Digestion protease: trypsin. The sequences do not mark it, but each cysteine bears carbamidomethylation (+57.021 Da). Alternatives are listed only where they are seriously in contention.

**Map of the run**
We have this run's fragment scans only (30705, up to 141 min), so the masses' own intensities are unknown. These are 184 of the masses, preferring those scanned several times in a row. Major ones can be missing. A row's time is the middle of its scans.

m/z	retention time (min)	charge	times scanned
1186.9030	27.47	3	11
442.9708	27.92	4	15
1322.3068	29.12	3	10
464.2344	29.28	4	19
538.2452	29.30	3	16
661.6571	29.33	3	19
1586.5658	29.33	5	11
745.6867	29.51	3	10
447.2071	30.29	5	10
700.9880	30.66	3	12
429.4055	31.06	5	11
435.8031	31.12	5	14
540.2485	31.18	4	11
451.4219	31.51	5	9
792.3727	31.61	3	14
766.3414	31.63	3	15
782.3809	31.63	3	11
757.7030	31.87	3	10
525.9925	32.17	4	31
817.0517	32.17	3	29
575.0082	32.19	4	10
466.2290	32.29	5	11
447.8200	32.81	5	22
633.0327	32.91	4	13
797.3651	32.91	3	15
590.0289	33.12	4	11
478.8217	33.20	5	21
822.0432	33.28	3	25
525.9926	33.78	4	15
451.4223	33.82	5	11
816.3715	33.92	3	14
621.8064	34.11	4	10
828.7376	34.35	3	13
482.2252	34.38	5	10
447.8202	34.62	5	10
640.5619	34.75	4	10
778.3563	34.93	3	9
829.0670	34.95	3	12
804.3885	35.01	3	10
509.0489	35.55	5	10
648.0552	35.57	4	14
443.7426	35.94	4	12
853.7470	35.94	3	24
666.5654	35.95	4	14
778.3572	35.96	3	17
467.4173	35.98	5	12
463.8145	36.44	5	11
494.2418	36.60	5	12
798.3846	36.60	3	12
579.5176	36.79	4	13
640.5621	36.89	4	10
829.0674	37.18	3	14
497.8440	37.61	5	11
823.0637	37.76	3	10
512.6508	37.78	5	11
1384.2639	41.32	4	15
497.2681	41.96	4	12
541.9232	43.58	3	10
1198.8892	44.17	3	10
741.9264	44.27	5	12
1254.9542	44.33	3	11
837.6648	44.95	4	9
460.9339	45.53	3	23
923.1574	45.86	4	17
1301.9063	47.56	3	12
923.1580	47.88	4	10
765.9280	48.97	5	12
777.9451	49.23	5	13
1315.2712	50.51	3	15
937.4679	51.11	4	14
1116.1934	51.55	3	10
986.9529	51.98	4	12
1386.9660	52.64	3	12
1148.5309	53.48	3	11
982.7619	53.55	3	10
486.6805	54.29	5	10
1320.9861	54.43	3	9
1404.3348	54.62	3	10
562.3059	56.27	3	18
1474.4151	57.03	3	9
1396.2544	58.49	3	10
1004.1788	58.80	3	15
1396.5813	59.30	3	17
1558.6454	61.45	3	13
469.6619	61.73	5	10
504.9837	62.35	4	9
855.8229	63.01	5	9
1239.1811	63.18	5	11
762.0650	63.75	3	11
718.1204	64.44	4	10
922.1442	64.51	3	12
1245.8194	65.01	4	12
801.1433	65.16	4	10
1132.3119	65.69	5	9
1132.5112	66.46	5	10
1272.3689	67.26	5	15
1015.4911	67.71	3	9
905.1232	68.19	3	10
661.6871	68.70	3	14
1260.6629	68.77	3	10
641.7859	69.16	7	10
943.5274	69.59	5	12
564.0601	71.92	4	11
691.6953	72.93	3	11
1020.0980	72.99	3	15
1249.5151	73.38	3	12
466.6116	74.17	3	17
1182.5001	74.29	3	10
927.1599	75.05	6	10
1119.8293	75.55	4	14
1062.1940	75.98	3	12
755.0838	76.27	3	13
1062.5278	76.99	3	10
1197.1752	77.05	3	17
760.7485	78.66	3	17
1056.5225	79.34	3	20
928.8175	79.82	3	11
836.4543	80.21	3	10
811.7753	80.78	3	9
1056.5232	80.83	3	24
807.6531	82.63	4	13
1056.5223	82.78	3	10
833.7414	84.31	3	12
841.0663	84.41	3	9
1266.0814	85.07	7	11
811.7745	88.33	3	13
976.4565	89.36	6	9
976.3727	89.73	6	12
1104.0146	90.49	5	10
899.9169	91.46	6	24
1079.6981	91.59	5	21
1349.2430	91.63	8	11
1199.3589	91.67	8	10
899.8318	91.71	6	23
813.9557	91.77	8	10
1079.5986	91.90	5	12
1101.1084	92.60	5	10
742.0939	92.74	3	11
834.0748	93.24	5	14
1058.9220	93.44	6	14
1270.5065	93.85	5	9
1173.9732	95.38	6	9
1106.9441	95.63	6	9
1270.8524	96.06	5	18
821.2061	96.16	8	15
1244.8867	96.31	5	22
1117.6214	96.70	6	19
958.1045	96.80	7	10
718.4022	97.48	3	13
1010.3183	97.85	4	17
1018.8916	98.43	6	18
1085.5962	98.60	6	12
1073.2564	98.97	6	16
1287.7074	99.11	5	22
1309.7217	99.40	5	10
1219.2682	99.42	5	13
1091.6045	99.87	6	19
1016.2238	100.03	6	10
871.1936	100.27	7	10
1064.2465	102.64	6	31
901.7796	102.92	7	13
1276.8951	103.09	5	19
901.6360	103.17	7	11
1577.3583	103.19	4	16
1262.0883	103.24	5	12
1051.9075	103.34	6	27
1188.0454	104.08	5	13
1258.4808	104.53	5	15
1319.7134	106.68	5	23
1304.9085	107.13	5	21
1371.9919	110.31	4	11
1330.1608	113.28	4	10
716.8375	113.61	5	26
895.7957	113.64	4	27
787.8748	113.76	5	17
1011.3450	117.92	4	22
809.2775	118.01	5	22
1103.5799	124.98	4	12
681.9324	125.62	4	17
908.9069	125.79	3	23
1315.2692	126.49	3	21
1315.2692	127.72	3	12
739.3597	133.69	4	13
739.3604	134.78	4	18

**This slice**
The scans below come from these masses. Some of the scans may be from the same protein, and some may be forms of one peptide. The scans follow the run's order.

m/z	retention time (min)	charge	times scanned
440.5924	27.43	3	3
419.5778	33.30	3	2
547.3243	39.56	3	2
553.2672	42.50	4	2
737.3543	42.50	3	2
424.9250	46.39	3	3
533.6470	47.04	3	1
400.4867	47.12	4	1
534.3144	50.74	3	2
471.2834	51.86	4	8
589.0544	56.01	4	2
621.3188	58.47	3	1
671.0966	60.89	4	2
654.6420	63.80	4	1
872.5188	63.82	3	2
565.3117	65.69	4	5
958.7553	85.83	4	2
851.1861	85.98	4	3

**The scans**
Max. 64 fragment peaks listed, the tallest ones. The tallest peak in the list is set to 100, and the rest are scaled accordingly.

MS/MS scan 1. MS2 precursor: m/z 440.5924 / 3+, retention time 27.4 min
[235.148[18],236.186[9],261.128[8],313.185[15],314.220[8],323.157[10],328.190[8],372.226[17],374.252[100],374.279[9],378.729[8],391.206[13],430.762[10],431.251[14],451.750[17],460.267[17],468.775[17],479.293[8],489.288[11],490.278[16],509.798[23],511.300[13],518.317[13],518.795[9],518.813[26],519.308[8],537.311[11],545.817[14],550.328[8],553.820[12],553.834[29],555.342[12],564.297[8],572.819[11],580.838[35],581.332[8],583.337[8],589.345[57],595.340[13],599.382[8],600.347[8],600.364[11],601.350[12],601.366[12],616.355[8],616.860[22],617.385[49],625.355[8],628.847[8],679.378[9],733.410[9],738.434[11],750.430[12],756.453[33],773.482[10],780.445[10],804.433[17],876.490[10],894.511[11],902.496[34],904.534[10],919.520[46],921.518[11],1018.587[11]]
Suggested sequence: AAAAVYRKDKAR [almost certain, 99%]
Ions assigned:
- 374.25: y3
- 589.35: y10++
- 617.39: y5
- 919.52: y7-NH3
- 580.84: y10-NH3++
- 756.45: y6-NH3
- 509.80: y8-NH3++
- 372.23: internal KDK
- 468.78: y7++
- 460.27: y7-NH3++
- 490.28: internal AVYR
- 553.82: y9++
- 489.29: y4
- 1018.59: y8-NH3
- 773.48: y6
- 600.35: y5-NH3
- 378.73: y6-NH3++
- 616.36: y11-NH3++

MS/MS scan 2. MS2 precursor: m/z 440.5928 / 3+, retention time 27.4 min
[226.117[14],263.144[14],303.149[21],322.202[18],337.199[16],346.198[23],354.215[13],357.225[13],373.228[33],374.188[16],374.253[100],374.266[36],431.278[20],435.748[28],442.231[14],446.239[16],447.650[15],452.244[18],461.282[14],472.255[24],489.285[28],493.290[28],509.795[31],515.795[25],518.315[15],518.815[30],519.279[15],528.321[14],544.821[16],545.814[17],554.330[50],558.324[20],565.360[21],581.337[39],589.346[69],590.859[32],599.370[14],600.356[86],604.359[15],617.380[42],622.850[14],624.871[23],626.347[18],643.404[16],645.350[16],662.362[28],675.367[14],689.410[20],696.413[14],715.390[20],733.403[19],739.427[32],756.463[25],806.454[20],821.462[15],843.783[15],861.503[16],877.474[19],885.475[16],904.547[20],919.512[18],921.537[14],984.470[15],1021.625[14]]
The same precursor as scan 1 and at about the same time. Shared peaks include scan 1's y3, y4, y5 and y10++.
Suggested sequence: AAAAVYRKDKAR [almost certain, 99%]
Ions assigned:
- 374.25: y3
- 600.36: y5-NH3
- 589.35: y10++
- 617.38: y5
- 509.80: y8-NH3++
- 489.29: y4
- 756.46: y6-NH3
- 472.26: y4-NH3
- 624.87: y11++
- 919.51: y7-NH3
- 544.82: y9-H2O++
- 518.32: y8++
- 599.37: y5-H2O
- 357.23: y3-NH3

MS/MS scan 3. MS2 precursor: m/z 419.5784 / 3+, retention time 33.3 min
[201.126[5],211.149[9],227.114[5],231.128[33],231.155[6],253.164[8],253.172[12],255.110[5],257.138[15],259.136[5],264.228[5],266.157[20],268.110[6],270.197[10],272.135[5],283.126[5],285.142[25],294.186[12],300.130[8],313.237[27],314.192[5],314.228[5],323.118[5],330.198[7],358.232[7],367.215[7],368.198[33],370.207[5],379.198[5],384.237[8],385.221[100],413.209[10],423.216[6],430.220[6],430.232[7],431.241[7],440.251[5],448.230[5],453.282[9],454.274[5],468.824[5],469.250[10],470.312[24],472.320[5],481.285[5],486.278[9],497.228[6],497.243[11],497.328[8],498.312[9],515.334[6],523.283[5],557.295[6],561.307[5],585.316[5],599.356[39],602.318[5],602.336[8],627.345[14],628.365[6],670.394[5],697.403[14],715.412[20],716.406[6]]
Suggested sequence: IRDLEAKHFK [almost certain, 99%]
Ions assigned:
- 385.22: b3
- 599.36: a5
- 368.20: b3-NH3
- 470.31: a4
- 627.35: b5
- 294.19: y2
- 270.20: b2
- 498.31: b4
- 253.16: b2-NH3
- 367.22: b3-H2O
- 431.24: y3
- 481.29: b4-NH3

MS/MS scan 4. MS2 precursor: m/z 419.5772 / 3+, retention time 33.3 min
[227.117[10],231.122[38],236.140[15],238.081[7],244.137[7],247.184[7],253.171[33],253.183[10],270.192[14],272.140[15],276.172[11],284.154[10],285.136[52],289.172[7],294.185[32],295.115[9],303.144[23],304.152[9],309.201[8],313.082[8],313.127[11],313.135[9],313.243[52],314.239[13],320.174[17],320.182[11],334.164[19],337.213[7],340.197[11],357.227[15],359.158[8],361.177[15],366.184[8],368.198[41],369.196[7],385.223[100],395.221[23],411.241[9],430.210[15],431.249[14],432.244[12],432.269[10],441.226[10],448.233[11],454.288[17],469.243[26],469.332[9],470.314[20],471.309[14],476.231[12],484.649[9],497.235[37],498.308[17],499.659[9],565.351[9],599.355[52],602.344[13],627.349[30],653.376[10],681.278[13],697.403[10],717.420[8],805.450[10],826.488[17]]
Same precursor as scan 3 and at about the same time. The peaks in common include scan 3's b2, b3, b4, b5, y2 and y3.
Suggested sequence: IRDLEAKHFK [almost certain, 98%]
Ions assigned:
- 385.22: b3
- 599.36: a5
- 368.20: b3-NH3
- 253.17: b2-NH3
- 294.19: y2
- 627.35: b5
- 470.31: a4
- 498.31: b4
- 826.49: b7
- 357.23: a3
- 270.19: b2
- 431.25: y3
- 276.17: y2-H2O

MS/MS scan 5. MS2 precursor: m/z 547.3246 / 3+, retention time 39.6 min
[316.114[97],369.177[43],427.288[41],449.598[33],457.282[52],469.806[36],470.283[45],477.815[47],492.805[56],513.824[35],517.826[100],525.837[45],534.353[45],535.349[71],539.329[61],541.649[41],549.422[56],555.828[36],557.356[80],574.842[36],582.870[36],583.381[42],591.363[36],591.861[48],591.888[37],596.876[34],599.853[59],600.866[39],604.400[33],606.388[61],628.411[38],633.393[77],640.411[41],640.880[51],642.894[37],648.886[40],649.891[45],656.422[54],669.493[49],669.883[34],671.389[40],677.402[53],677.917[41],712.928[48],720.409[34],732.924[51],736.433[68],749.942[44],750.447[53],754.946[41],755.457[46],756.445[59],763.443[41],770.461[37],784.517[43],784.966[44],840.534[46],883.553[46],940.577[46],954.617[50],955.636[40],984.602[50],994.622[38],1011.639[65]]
Suggested sequence: IEVTDAGGLRIGALVR [highly likely, 90%]
Ions assigned:
- 1011.64: y10
- 640.88: y13-H2O++
- 954.62: y9
- 477.82: y9++
- 649.89: y13++
- 784.52: y7
- 754.95: y15-H2O++
- 541.65: precursor-NH3+++
- 628.41: y6
- 994.62: y10-NH3

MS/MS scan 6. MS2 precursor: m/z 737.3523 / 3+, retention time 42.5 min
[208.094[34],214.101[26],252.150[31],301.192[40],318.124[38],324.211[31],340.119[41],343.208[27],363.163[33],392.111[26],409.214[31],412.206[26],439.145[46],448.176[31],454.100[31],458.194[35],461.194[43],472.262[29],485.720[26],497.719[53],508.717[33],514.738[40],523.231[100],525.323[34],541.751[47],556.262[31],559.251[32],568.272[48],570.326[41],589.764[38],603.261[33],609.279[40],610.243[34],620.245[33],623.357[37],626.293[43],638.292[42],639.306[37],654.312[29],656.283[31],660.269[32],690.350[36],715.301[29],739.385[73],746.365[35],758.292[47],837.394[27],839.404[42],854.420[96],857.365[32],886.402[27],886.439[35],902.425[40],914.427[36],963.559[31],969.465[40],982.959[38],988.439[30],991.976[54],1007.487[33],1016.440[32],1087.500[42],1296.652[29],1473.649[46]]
Suggested sequence: DLYGHGRDNSAGLDLANEHR [highly likely, 90%]
Ions assigned:
- 854.42: y7
- 739.39: y6
- 626.29: y5
- 514.74: b9++
- 609.28: y5-NH3
- 982.96: y18-NH3++
- 914.43: b8
- 1007.49: y9-NH3
- 1296.65: y12
- 837.39: y7-NH3

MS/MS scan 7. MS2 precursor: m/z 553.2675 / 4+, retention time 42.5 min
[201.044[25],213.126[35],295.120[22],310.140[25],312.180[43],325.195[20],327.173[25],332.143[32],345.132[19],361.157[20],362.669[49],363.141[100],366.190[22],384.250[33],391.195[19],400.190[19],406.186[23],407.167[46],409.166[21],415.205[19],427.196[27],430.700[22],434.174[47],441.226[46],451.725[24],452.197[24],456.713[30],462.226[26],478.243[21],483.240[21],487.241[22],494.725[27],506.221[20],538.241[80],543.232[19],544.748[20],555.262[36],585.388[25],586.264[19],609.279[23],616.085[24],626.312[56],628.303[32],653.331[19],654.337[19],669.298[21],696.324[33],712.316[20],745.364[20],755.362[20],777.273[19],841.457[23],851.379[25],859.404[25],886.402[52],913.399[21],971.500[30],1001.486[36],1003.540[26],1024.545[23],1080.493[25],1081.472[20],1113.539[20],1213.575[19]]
Suggested sequence: DLYGHGRDNSAGLDLANEHR [highly likely, 90%]
Ions assigned:
- 538.24: y4-NH3
- 626.31: y5
- 441.23: y3
- 312.18: y2
- 555.26: y4
- 609.28: y5-NH3
- 506.22: b9-NH3++
- 586.26: b5
- 391.20: b7-H2O++
- 400.19: b7++

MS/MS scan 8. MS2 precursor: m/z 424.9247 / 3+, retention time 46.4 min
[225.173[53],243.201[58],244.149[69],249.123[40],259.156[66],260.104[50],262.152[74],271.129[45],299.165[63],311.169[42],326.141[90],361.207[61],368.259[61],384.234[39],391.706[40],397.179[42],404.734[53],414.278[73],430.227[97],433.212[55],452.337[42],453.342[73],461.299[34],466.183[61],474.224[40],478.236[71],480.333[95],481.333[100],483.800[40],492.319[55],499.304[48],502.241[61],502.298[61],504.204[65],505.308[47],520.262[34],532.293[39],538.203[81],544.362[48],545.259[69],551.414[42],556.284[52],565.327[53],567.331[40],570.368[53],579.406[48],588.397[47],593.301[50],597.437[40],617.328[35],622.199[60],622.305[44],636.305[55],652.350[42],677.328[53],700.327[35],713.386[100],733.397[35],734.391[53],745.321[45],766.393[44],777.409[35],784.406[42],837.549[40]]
Suggested sequence: RIPLVRFESR [highly likely, 90%]
Ions assigned:
- 480.33: b4
- 262.15: y2
- 368.26: b6++
- 502.30: y8++
- 677.33: y5-NH3
- 579.41: b5
- 452.34: a4
- 551.41: a5
- 520.26: y4-H2O

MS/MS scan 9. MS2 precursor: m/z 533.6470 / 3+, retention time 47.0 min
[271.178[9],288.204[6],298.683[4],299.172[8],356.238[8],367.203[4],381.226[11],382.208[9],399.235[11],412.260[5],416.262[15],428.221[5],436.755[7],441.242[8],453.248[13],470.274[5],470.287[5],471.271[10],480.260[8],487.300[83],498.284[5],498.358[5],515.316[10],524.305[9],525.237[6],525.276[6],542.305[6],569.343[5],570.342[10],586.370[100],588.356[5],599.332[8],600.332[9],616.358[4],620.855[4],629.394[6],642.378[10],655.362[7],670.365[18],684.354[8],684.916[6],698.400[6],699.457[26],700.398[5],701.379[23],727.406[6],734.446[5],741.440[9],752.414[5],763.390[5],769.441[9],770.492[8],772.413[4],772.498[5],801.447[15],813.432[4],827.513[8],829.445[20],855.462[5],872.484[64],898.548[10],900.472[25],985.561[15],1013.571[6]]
Suggested sequence: MVKRADAGAIVAQLR [almost certain, 99%]
Ions assigned:
- 586.37: y5
- 487.30: y4
- 872.48: a9
- 699.46: y6
- 900.47: b9
- 701.38: b6
- 829.45: b8
- 985.56: a10
- 801.45: a8
- 416.26: y3
- 399.24: y3-NH3
- 471.27: internal KRAD
- 515.32: b4
- 898.55: y9
- 271.18: y2-NH3
- 770.49: y7
- 827.51: y8
- 299.17: internal VAQ
- 684.35: b6-NH3
- 1013.57: b10
- 684.92: y13++
- 288.20: y2
- 470.27: y4-NH3
- 569.34: y5-NH3
- 498.28: b4-NH3
- 412.26: internal IVAQ
- 734.45: y14++
- 620.86: y12++
- 772.41: b7

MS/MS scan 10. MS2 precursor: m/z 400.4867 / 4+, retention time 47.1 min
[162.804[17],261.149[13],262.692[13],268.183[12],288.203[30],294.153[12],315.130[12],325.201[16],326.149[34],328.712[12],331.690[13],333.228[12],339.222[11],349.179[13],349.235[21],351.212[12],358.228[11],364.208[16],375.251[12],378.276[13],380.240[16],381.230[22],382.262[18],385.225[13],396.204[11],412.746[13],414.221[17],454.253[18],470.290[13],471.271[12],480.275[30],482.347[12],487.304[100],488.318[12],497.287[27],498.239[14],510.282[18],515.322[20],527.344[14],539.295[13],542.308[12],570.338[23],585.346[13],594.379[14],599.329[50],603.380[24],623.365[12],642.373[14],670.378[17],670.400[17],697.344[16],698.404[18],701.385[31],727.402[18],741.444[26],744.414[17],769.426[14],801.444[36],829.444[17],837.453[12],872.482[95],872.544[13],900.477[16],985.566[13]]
The same neutral mass as scan 9, at another charge and at about the same time. The peaks in common include scan 9's b4, b6, b8, b9, y2 and y4.
Suggested sequence: MVKRADAGAIVAQLR [highly likely, 90%]
Ions assigned:
- 487.30: y4
- 872.48: a9
- 801.44: a8
- 701.39: b6
- 288.20: y2
- 515.32: b4
- 829.44: b8
- 900.48: b9

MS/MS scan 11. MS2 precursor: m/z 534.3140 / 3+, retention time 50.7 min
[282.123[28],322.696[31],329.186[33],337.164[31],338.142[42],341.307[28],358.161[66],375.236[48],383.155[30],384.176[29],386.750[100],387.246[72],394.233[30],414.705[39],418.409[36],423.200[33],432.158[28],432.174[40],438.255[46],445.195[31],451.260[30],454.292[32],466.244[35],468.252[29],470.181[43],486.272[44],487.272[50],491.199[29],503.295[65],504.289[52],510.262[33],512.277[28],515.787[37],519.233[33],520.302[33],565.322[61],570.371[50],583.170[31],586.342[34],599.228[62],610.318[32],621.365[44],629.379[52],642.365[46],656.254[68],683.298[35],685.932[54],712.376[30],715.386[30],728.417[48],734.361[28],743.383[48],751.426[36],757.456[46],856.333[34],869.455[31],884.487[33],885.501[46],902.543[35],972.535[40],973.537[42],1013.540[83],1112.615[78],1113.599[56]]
Suggested sequence: VMLKVEELRQSLR [almost certain, 99%]
Ions assigned:
- 386.75: y6++
- 1013.54: y8-NH3
- 1112.62: y9-NH3
- 358.16: internal VEE
- 503.30: y4
- 565.32: y9++
- 629.38: y10++
- 375.24: y3
- 642.37: y5-NH3
- 486.27: y4-NH3
- 515.79: y8++
- 751.43: y12++
- 329.19: internal QSL
- 884.49: y7-NH3
- 454.29: b4-H2O
- 451.26: y7++

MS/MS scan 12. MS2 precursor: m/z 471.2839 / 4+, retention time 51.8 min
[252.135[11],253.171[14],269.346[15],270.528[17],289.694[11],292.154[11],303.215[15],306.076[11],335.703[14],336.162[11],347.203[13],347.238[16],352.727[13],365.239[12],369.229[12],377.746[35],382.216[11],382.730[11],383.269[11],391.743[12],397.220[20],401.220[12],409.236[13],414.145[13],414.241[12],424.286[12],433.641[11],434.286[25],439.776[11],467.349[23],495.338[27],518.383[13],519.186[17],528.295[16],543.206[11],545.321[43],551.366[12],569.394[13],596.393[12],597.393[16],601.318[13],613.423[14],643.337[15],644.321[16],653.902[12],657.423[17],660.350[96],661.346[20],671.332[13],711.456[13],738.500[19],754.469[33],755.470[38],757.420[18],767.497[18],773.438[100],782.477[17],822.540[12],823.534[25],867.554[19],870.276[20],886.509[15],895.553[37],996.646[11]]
Suggested sequence: TLPKRITWLLDNQKR [highly likely, 90%]
Ions assigned:
- 773.44: y6
- 660.35: y5
- 545.32: y4
- 782.48: internal PKRITW
- 528.30: y4-NH3
- 303.22: y2
- 886.51: y7
- 401.22: internal ITW
- 414.24: y3-NH3
- 596.39: b5
- 289.69: b5-H2O++

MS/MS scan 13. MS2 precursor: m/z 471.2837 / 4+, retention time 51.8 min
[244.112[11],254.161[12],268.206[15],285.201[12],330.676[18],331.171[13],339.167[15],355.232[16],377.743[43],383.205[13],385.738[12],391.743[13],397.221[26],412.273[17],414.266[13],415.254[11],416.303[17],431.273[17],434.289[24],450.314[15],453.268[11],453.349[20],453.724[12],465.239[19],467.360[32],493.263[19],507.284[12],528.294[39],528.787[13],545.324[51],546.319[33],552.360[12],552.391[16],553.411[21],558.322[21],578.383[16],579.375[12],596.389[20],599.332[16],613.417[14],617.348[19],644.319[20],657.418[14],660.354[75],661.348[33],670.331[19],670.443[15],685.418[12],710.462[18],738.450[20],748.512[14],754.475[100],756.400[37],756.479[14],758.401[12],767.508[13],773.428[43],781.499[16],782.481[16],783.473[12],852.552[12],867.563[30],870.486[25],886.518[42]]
Same precursor as scan 12 and at about the same time. The peaks in common include scan 12's b5, y6 and y7.
Suggested sequence: TLPKRITWLLDNQKR [highly likely, 90%]
Ions assigned:
- 773.43: y6
- 886.52: y7
- 528.29: y4-NH3
- 756.40: y6-NH3
- 596.39: b5
- 330.68: y5++
- 431.27: y3
- 578.38: b5-H2O

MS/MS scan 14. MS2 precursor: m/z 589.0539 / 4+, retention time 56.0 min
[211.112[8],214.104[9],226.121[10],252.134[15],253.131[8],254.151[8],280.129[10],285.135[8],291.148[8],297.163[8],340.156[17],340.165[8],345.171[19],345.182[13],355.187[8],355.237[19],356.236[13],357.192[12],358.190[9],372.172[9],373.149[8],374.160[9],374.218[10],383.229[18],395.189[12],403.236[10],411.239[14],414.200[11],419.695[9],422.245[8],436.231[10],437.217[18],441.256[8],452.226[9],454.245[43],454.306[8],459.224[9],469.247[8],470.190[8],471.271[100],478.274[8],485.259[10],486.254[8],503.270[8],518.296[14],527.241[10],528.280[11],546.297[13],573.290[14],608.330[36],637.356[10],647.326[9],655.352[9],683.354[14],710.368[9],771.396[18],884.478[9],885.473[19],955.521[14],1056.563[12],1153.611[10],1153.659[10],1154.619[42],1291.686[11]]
Suggested sequence: VANLEFNQFHPTALYHPQAR [highly likely, 90%]
Ions assigned:
- 471.27: y4
- 454.25: y4-NH3
- 608.33: y5
- 771.40: y6
- 383.23: internal PTAL
- 683.35: internal PTALYH
- 955.52: y8
- 546.30: internal PTALY
- 357.19: y3-NH3
- 1056.56: y9
- 374.22: y3
- 527.24: internal NQFH
- 1153.61: y10
- 884.48: y7
- 710.37: y12-H2O++

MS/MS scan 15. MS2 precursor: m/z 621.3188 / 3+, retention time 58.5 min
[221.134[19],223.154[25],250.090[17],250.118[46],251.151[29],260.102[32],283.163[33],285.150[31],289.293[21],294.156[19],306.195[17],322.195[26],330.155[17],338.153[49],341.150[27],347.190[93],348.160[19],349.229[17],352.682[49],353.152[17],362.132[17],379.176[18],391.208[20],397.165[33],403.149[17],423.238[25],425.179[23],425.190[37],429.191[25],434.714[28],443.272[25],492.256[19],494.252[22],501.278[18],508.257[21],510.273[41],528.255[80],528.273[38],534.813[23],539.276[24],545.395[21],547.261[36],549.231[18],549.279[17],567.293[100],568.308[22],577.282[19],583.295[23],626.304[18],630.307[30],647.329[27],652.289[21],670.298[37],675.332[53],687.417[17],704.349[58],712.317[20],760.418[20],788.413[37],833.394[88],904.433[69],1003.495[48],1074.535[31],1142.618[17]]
Suggested sequence: HINYFLAVAEHGSFTR [almost certain, 99%]
Ions assigned:
- 567.29: y5
- 347.19: b3-H2O
- 833.39: y7
- 528.26: b4
- 904.43: y8
- 704.35: y6
- 675.33: b5
- 352.68: y6++
- 1003.50: y9
- 510.27: y4
- 788.41: b6
- 1074.54: y10
- 251.15: b2
- 647.33: a5
- 223.15: a2
- 423.24: y3
- 429.19: internal HGSF
- 760.42: a6
- 492.26: y4-H2O
- 549.28: y5-H2O

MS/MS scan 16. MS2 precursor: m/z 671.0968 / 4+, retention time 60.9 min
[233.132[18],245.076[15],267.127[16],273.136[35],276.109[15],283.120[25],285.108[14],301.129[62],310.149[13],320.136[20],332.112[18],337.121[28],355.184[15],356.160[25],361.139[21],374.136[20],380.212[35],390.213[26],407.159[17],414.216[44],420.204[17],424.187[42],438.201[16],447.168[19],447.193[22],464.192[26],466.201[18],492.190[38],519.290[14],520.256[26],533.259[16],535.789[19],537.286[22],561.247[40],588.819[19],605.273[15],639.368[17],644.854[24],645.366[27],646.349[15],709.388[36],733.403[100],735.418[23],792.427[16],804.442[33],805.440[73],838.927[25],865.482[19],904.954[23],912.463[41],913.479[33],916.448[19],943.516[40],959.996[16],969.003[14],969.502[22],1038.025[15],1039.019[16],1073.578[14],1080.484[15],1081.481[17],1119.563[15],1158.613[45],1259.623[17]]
Suggested sequence: IAPYYHLFGSDELSQRAPVFQSR [highly likely, 90%]
Ions assigned:
- 733.40: y6
- 1158.61: y10-NH3
- 414.22: internal YHL
- 424.19: internal PYY
- 912.46: y16++
- 943.52: y8-NH3
- 561.25: internal PYYH
- 709.39: y12++
- 804.44: y7
- 464.19: internal YYH
- 520.26: y4-NH3
- 390.21: y3
- 838.93: y15++
- 537.29: y4
- 969.50: y17++ M+1
- 332.11: internal SDE
- 407.16: internal FGSD
- 960.00: y17-H2O++
- 969.00: y17++

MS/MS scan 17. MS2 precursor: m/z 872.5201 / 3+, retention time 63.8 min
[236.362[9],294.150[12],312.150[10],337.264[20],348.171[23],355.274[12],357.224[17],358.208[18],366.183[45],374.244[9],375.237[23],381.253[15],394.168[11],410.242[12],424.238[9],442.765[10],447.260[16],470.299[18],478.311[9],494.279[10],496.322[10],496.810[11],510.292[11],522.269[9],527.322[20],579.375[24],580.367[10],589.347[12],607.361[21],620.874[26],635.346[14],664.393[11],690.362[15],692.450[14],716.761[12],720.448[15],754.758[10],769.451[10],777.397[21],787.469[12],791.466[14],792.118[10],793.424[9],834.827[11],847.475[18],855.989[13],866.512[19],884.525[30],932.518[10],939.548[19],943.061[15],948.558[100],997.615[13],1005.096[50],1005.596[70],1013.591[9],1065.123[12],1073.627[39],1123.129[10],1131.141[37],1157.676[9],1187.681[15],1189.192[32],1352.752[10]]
Suggested sequence: LKLDHLGKEVLESRLPGILELSR [almost certain, 99%]
Ions assigned:
- 948.56: y17++
- 1005.60: y18++ M+1
- 1005.10: y18++
- 1073.63: y19++
- 1131.14: y20++
- 884.53: y8
- 620.87: y11++
- 375.24: y3
- 607.36: b5
- 337.26: b3-H2O
- 866.51: b15++
- 939.55: y17-H2O++
- 358.21: y3-NH3
- 847.48: y15-NH3++
- 470.30: b4
- 357.22: y3-H2O
- 381.25: internal LPGI
- 720.45: b6
- 1187.68: y21++
- 692.45: a6
- 791.47: y14++
- 997.62: y9
- 855.99: y15++
- 355.27: b3
- 787.47: y7
- 589.35: b5-H2O
- 1065.12: y19-NH3++
- 510.29: internal PGILE
- 834.83: y22+++
- 442.77: y8++
- 1352.75: y12-NH3
- 792.12: y21+++

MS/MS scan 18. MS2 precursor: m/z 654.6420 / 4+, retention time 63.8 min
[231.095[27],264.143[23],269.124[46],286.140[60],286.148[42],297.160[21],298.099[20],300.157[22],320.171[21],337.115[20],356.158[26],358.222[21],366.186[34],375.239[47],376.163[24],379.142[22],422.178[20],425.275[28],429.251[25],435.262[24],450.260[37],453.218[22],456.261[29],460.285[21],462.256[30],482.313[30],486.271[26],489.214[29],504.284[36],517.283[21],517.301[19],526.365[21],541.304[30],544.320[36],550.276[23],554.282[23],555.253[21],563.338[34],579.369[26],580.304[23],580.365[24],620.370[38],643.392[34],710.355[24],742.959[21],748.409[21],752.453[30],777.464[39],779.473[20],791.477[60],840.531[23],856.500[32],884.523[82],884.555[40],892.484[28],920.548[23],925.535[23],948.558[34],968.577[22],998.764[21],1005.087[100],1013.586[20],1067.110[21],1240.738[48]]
Same neutral mass as scan 17, at another charge and at about the same time. Shared peaks include that scan's y3, y8, y14++, y17++ and y18++.
Suggested sequence: LKLDHLGKEVLESRLPGILELSR [highly likely, 90%]
Ions assigned:
- 1005.09: y18++
- 884.52: y8
- 791.48: y14++
- 1240.74: y11
- 375.24: y3
- 777.46: b7
- 504.28: y4
- 948.56: y17++
- 486.27: y4-H2O

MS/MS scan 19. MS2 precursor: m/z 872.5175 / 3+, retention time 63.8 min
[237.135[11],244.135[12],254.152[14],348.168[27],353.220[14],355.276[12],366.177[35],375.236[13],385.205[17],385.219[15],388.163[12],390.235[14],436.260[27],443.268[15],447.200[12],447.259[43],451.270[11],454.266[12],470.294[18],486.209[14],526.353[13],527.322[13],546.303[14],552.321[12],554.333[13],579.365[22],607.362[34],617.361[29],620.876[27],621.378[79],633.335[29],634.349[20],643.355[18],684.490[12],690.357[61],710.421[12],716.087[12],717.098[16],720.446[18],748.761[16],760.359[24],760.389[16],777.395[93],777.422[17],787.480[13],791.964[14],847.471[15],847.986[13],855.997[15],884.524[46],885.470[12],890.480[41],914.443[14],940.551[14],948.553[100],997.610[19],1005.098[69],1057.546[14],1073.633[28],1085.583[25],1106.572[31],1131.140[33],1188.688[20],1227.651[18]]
Same precursor as scan 17 and at about the same time. The peaks in common include that scan's y8, y9, y11++, y15++, y17++, y18++, y19++ and y20++.
Suggested sequence: LKLDHLGKEVLESRLPGILELSR [almost certain, 99%]
Ions assigned:
- 948.55: y17++
- 1005.10: y18++
- 884.52: y8
- 366.18: internal LDH
- 607.36: b5
- 1131.14: y20++
- 617.36: y5
- 1073.63: y19++
- 620.88: y11++
- 579.37: a5
- 997.61: y9
- 720.45: b6
- 470.29: b4
- 856.00: y15++
- 847.47: y15-NH3++
- 375.24: y3
- 787.48: y7
- 244.14: y4-NH3++
- 355.28: b3

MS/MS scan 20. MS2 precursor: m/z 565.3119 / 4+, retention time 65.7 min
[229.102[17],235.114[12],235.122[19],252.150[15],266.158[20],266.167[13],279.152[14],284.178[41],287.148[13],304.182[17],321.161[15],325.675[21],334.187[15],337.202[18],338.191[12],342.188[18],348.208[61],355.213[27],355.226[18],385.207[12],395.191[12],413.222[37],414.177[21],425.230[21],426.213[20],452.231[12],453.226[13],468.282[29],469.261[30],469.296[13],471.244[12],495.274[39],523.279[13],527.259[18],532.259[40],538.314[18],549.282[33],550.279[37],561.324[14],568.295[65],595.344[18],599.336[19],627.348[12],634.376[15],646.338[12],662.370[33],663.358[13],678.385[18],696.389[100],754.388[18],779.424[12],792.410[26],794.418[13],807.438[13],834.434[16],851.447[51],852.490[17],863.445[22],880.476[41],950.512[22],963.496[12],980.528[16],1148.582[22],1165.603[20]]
Suggested sequence: TNVPHIFAIGDIVGQPMLAHK [highly likely, 90%]
Ions assigned:
- 696.39: y6
- 348.21: internal PHI
- 284.18: y2
- 880.48: b8
- 532.26: b5-NH3
- 495.27: internal PHIF
- 413.22: internal PMLA
- 549.28: b5
- 662.37: b6
- 469.26: internal HIFA
- 355.21: y3
- 792.41: b7-NH3
- 863.45: b8-NH3
- 1148.58: b11-NH3
- 1165.60: b11
- 599.34: y5
- 337.20: y3-H2O
- 342.19: internal PML
- 980.53: y9
- 334.19: internal VPH
- 807.44: y7-NH3
- 395.19: b4-NH3
- 963.50: y9-NH3

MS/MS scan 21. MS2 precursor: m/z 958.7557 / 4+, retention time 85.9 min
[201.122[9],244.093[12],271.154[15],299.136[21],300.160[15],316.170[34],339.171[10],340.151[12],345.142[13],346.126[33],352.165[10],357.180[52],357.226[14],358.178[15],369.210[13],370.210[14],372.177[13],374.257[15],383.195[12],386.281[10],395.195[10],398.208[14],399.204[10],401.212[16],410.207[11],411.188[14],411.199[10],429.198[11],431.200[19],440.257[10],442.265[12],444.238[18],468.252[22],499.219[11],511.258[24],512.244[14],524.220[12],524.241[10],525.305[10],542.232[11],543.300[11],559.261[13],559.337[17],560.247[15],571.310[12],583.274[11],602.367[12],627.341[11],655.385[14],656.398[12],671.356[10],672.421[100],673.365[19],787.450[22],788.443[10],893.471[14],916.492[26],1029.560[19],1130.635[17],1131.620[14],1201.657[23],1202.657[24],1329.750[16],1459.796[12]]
Suggested sequence: AMLQDIATLTGGTVISEEIGMELEKATLEDLGQAKR [highly likely, 90%]
Ions assigned:
- 672.42: y6
- 357.18: internal LQD
- 316.17: b3
- 346.13: internal SEE
- 916.49: y8
- 1202.66: y11 M+1
- 1201.66: y11
- 787.45: y7
- 1029.56: y9
- 431.20: internal EIGM
- 444.24: b4
- 1130.64: y10
- 559.34: y5
- 1329.75: y12
- 300.16: internal DIA
- 374.26: y3
- 357.23: y3-NH3
- 370.21: internal LGQA
- 655.39: y6-NH3
- 559.26: b5
- 372.18: internal EEI
- 542.23: b5-NH3
- 429.20: internal EEIG

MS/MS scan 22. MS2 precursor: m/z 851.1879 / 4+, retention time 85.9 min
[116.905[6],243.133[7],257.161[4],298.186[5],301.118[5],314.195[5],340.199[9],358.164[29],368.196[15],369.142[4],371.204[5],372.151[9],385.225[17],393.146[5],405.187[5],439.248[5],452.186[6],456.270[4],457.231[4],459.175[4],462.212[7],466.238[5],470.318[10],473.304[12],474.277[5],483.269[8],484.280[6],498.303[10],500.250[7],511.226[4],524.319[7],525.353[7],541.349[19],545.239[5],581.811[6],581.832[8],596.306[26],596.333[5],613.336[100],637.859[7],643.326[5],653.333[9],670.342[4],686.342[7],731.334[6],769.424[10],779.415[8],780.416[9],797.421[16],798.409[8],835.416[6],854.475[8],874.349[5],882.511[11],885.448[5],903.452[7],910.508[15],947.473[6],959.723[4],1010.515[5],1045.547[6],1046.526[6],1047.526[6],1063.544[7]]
Suggested sequence: RVEIDPSLLEDDKEMLEDLVAAAFNDAARR [highly likely, 90%]
Ions assigned:
- 613.34: b5
- 358.16: internal EID
- 596.31: b5-NH3
- 385.23: b3
- 797.42: b7
- 368.20: b3-NH3
- 910.51: b8
- 473.30: y4
- 882.51: a8
- 498.30: b4
- 769.42: a7
- 779.42: b7-H2O
- 903.45: y8-NH3
- 637.86: y12++
- 1045.55: y10-NH3
- 301.12: internal NDA
- 1010.52: y18++
- 314.20: y2-NH3
- 457.23: internal VEID
- 456.27: y4-NH3

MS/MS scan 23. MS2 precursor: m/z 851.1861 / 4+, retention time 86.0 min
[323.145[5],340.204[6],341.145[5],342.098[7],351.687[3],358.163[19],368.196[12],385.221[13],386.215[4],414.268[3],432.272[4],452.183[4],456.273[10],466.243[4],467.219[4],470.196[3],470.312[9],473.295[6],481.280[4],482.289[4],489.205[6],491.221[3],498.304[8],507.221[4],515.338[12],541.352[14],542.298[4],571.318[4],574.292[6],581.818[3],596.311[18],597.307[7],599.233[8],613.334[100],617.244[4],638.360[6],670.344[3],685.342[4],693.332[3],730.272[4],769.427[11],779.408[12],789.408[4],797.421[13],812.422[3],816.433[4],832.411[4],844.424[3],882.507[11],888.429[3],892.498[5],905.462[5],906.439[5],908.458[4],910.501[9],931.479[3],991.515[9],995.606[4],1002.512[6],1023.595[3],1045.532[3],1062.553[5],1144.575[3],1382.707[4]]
The same precursor as scan 22 and at about the same time. Shared peaks include scan 22's b3, b4, b5, b7, b8 and y4.
Suggested sequence: RVEIDPSLLEDDKEMLEDLVAAAFNDAARR [highly likely, 90%]
Ions assigned:
- 613.33: b5
- 358.16: internal EID
- 596.31: b5-NH3
- 385.22: b3
- 797.42: b7
- 779.41: b7-H2O
- 368.20: b3-NH3
- 769.43: a7
- 882.51: a8
- 456.27: y4-NH3
- 991.52: y9
- 470.31: a4
- 910.50: b8
- 498.30: b4
- 489.21: internal MLED
- 473.30: y4
- 892.50: b8-H2O
- 1062.55: y10
- 832.41: y7-NH3
- 1382.71: b12
- 816.43: y15++
- 481.28: b4-NH3
- 685.34: y6-NH3
- 1045.53: y10-NH3
- 1144.58: y11-NH3
- 1023.60: b9
- 351.69: y6++

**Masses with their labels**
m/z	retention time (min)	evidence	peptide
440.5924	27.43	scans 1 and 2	AAAAVYRKDKAR
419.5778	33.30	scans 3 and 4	IRDLEAKHFK
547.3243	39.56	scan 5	IEVTDAGGLRIGALVR
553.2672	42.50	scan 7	DLYGHGRDNSAGLDLANEHR
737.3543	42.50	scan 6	DLYGHGRDNSAGLDLANEHR
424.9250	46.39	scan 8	RIPLVRFESR
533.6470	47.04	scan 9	MVKRADAGAIVAQLR
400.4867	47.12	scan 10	MVKRADAGAIVAQLR
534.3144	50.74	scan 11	VMLKVEELRQSLR
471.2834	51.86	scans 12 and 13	TLPKRITWLLDNQKR
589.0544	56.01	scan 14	VANLEFNQFHPTALYHPQAR
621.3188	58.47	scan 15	HINYFLAVAEHGSFTR
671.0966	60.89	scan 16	IAPYYHLFGSDELSQRAPVFQSR
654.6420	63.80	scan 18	LKLDHLGKEVLESRLPGILELSR
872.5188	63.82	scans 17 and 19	LKLDHLGKEVLESRLPGILELSR
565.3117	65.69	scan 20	TNVPHIFAIGDIVGQPMLAHK
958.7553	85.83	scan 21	AMLQDIATLTGGTVISEEIGMELEKATLEDLGQAKR
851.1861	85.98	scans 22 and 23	RVEIDPSLLEDDKEMLEDLVAAAFNDAARR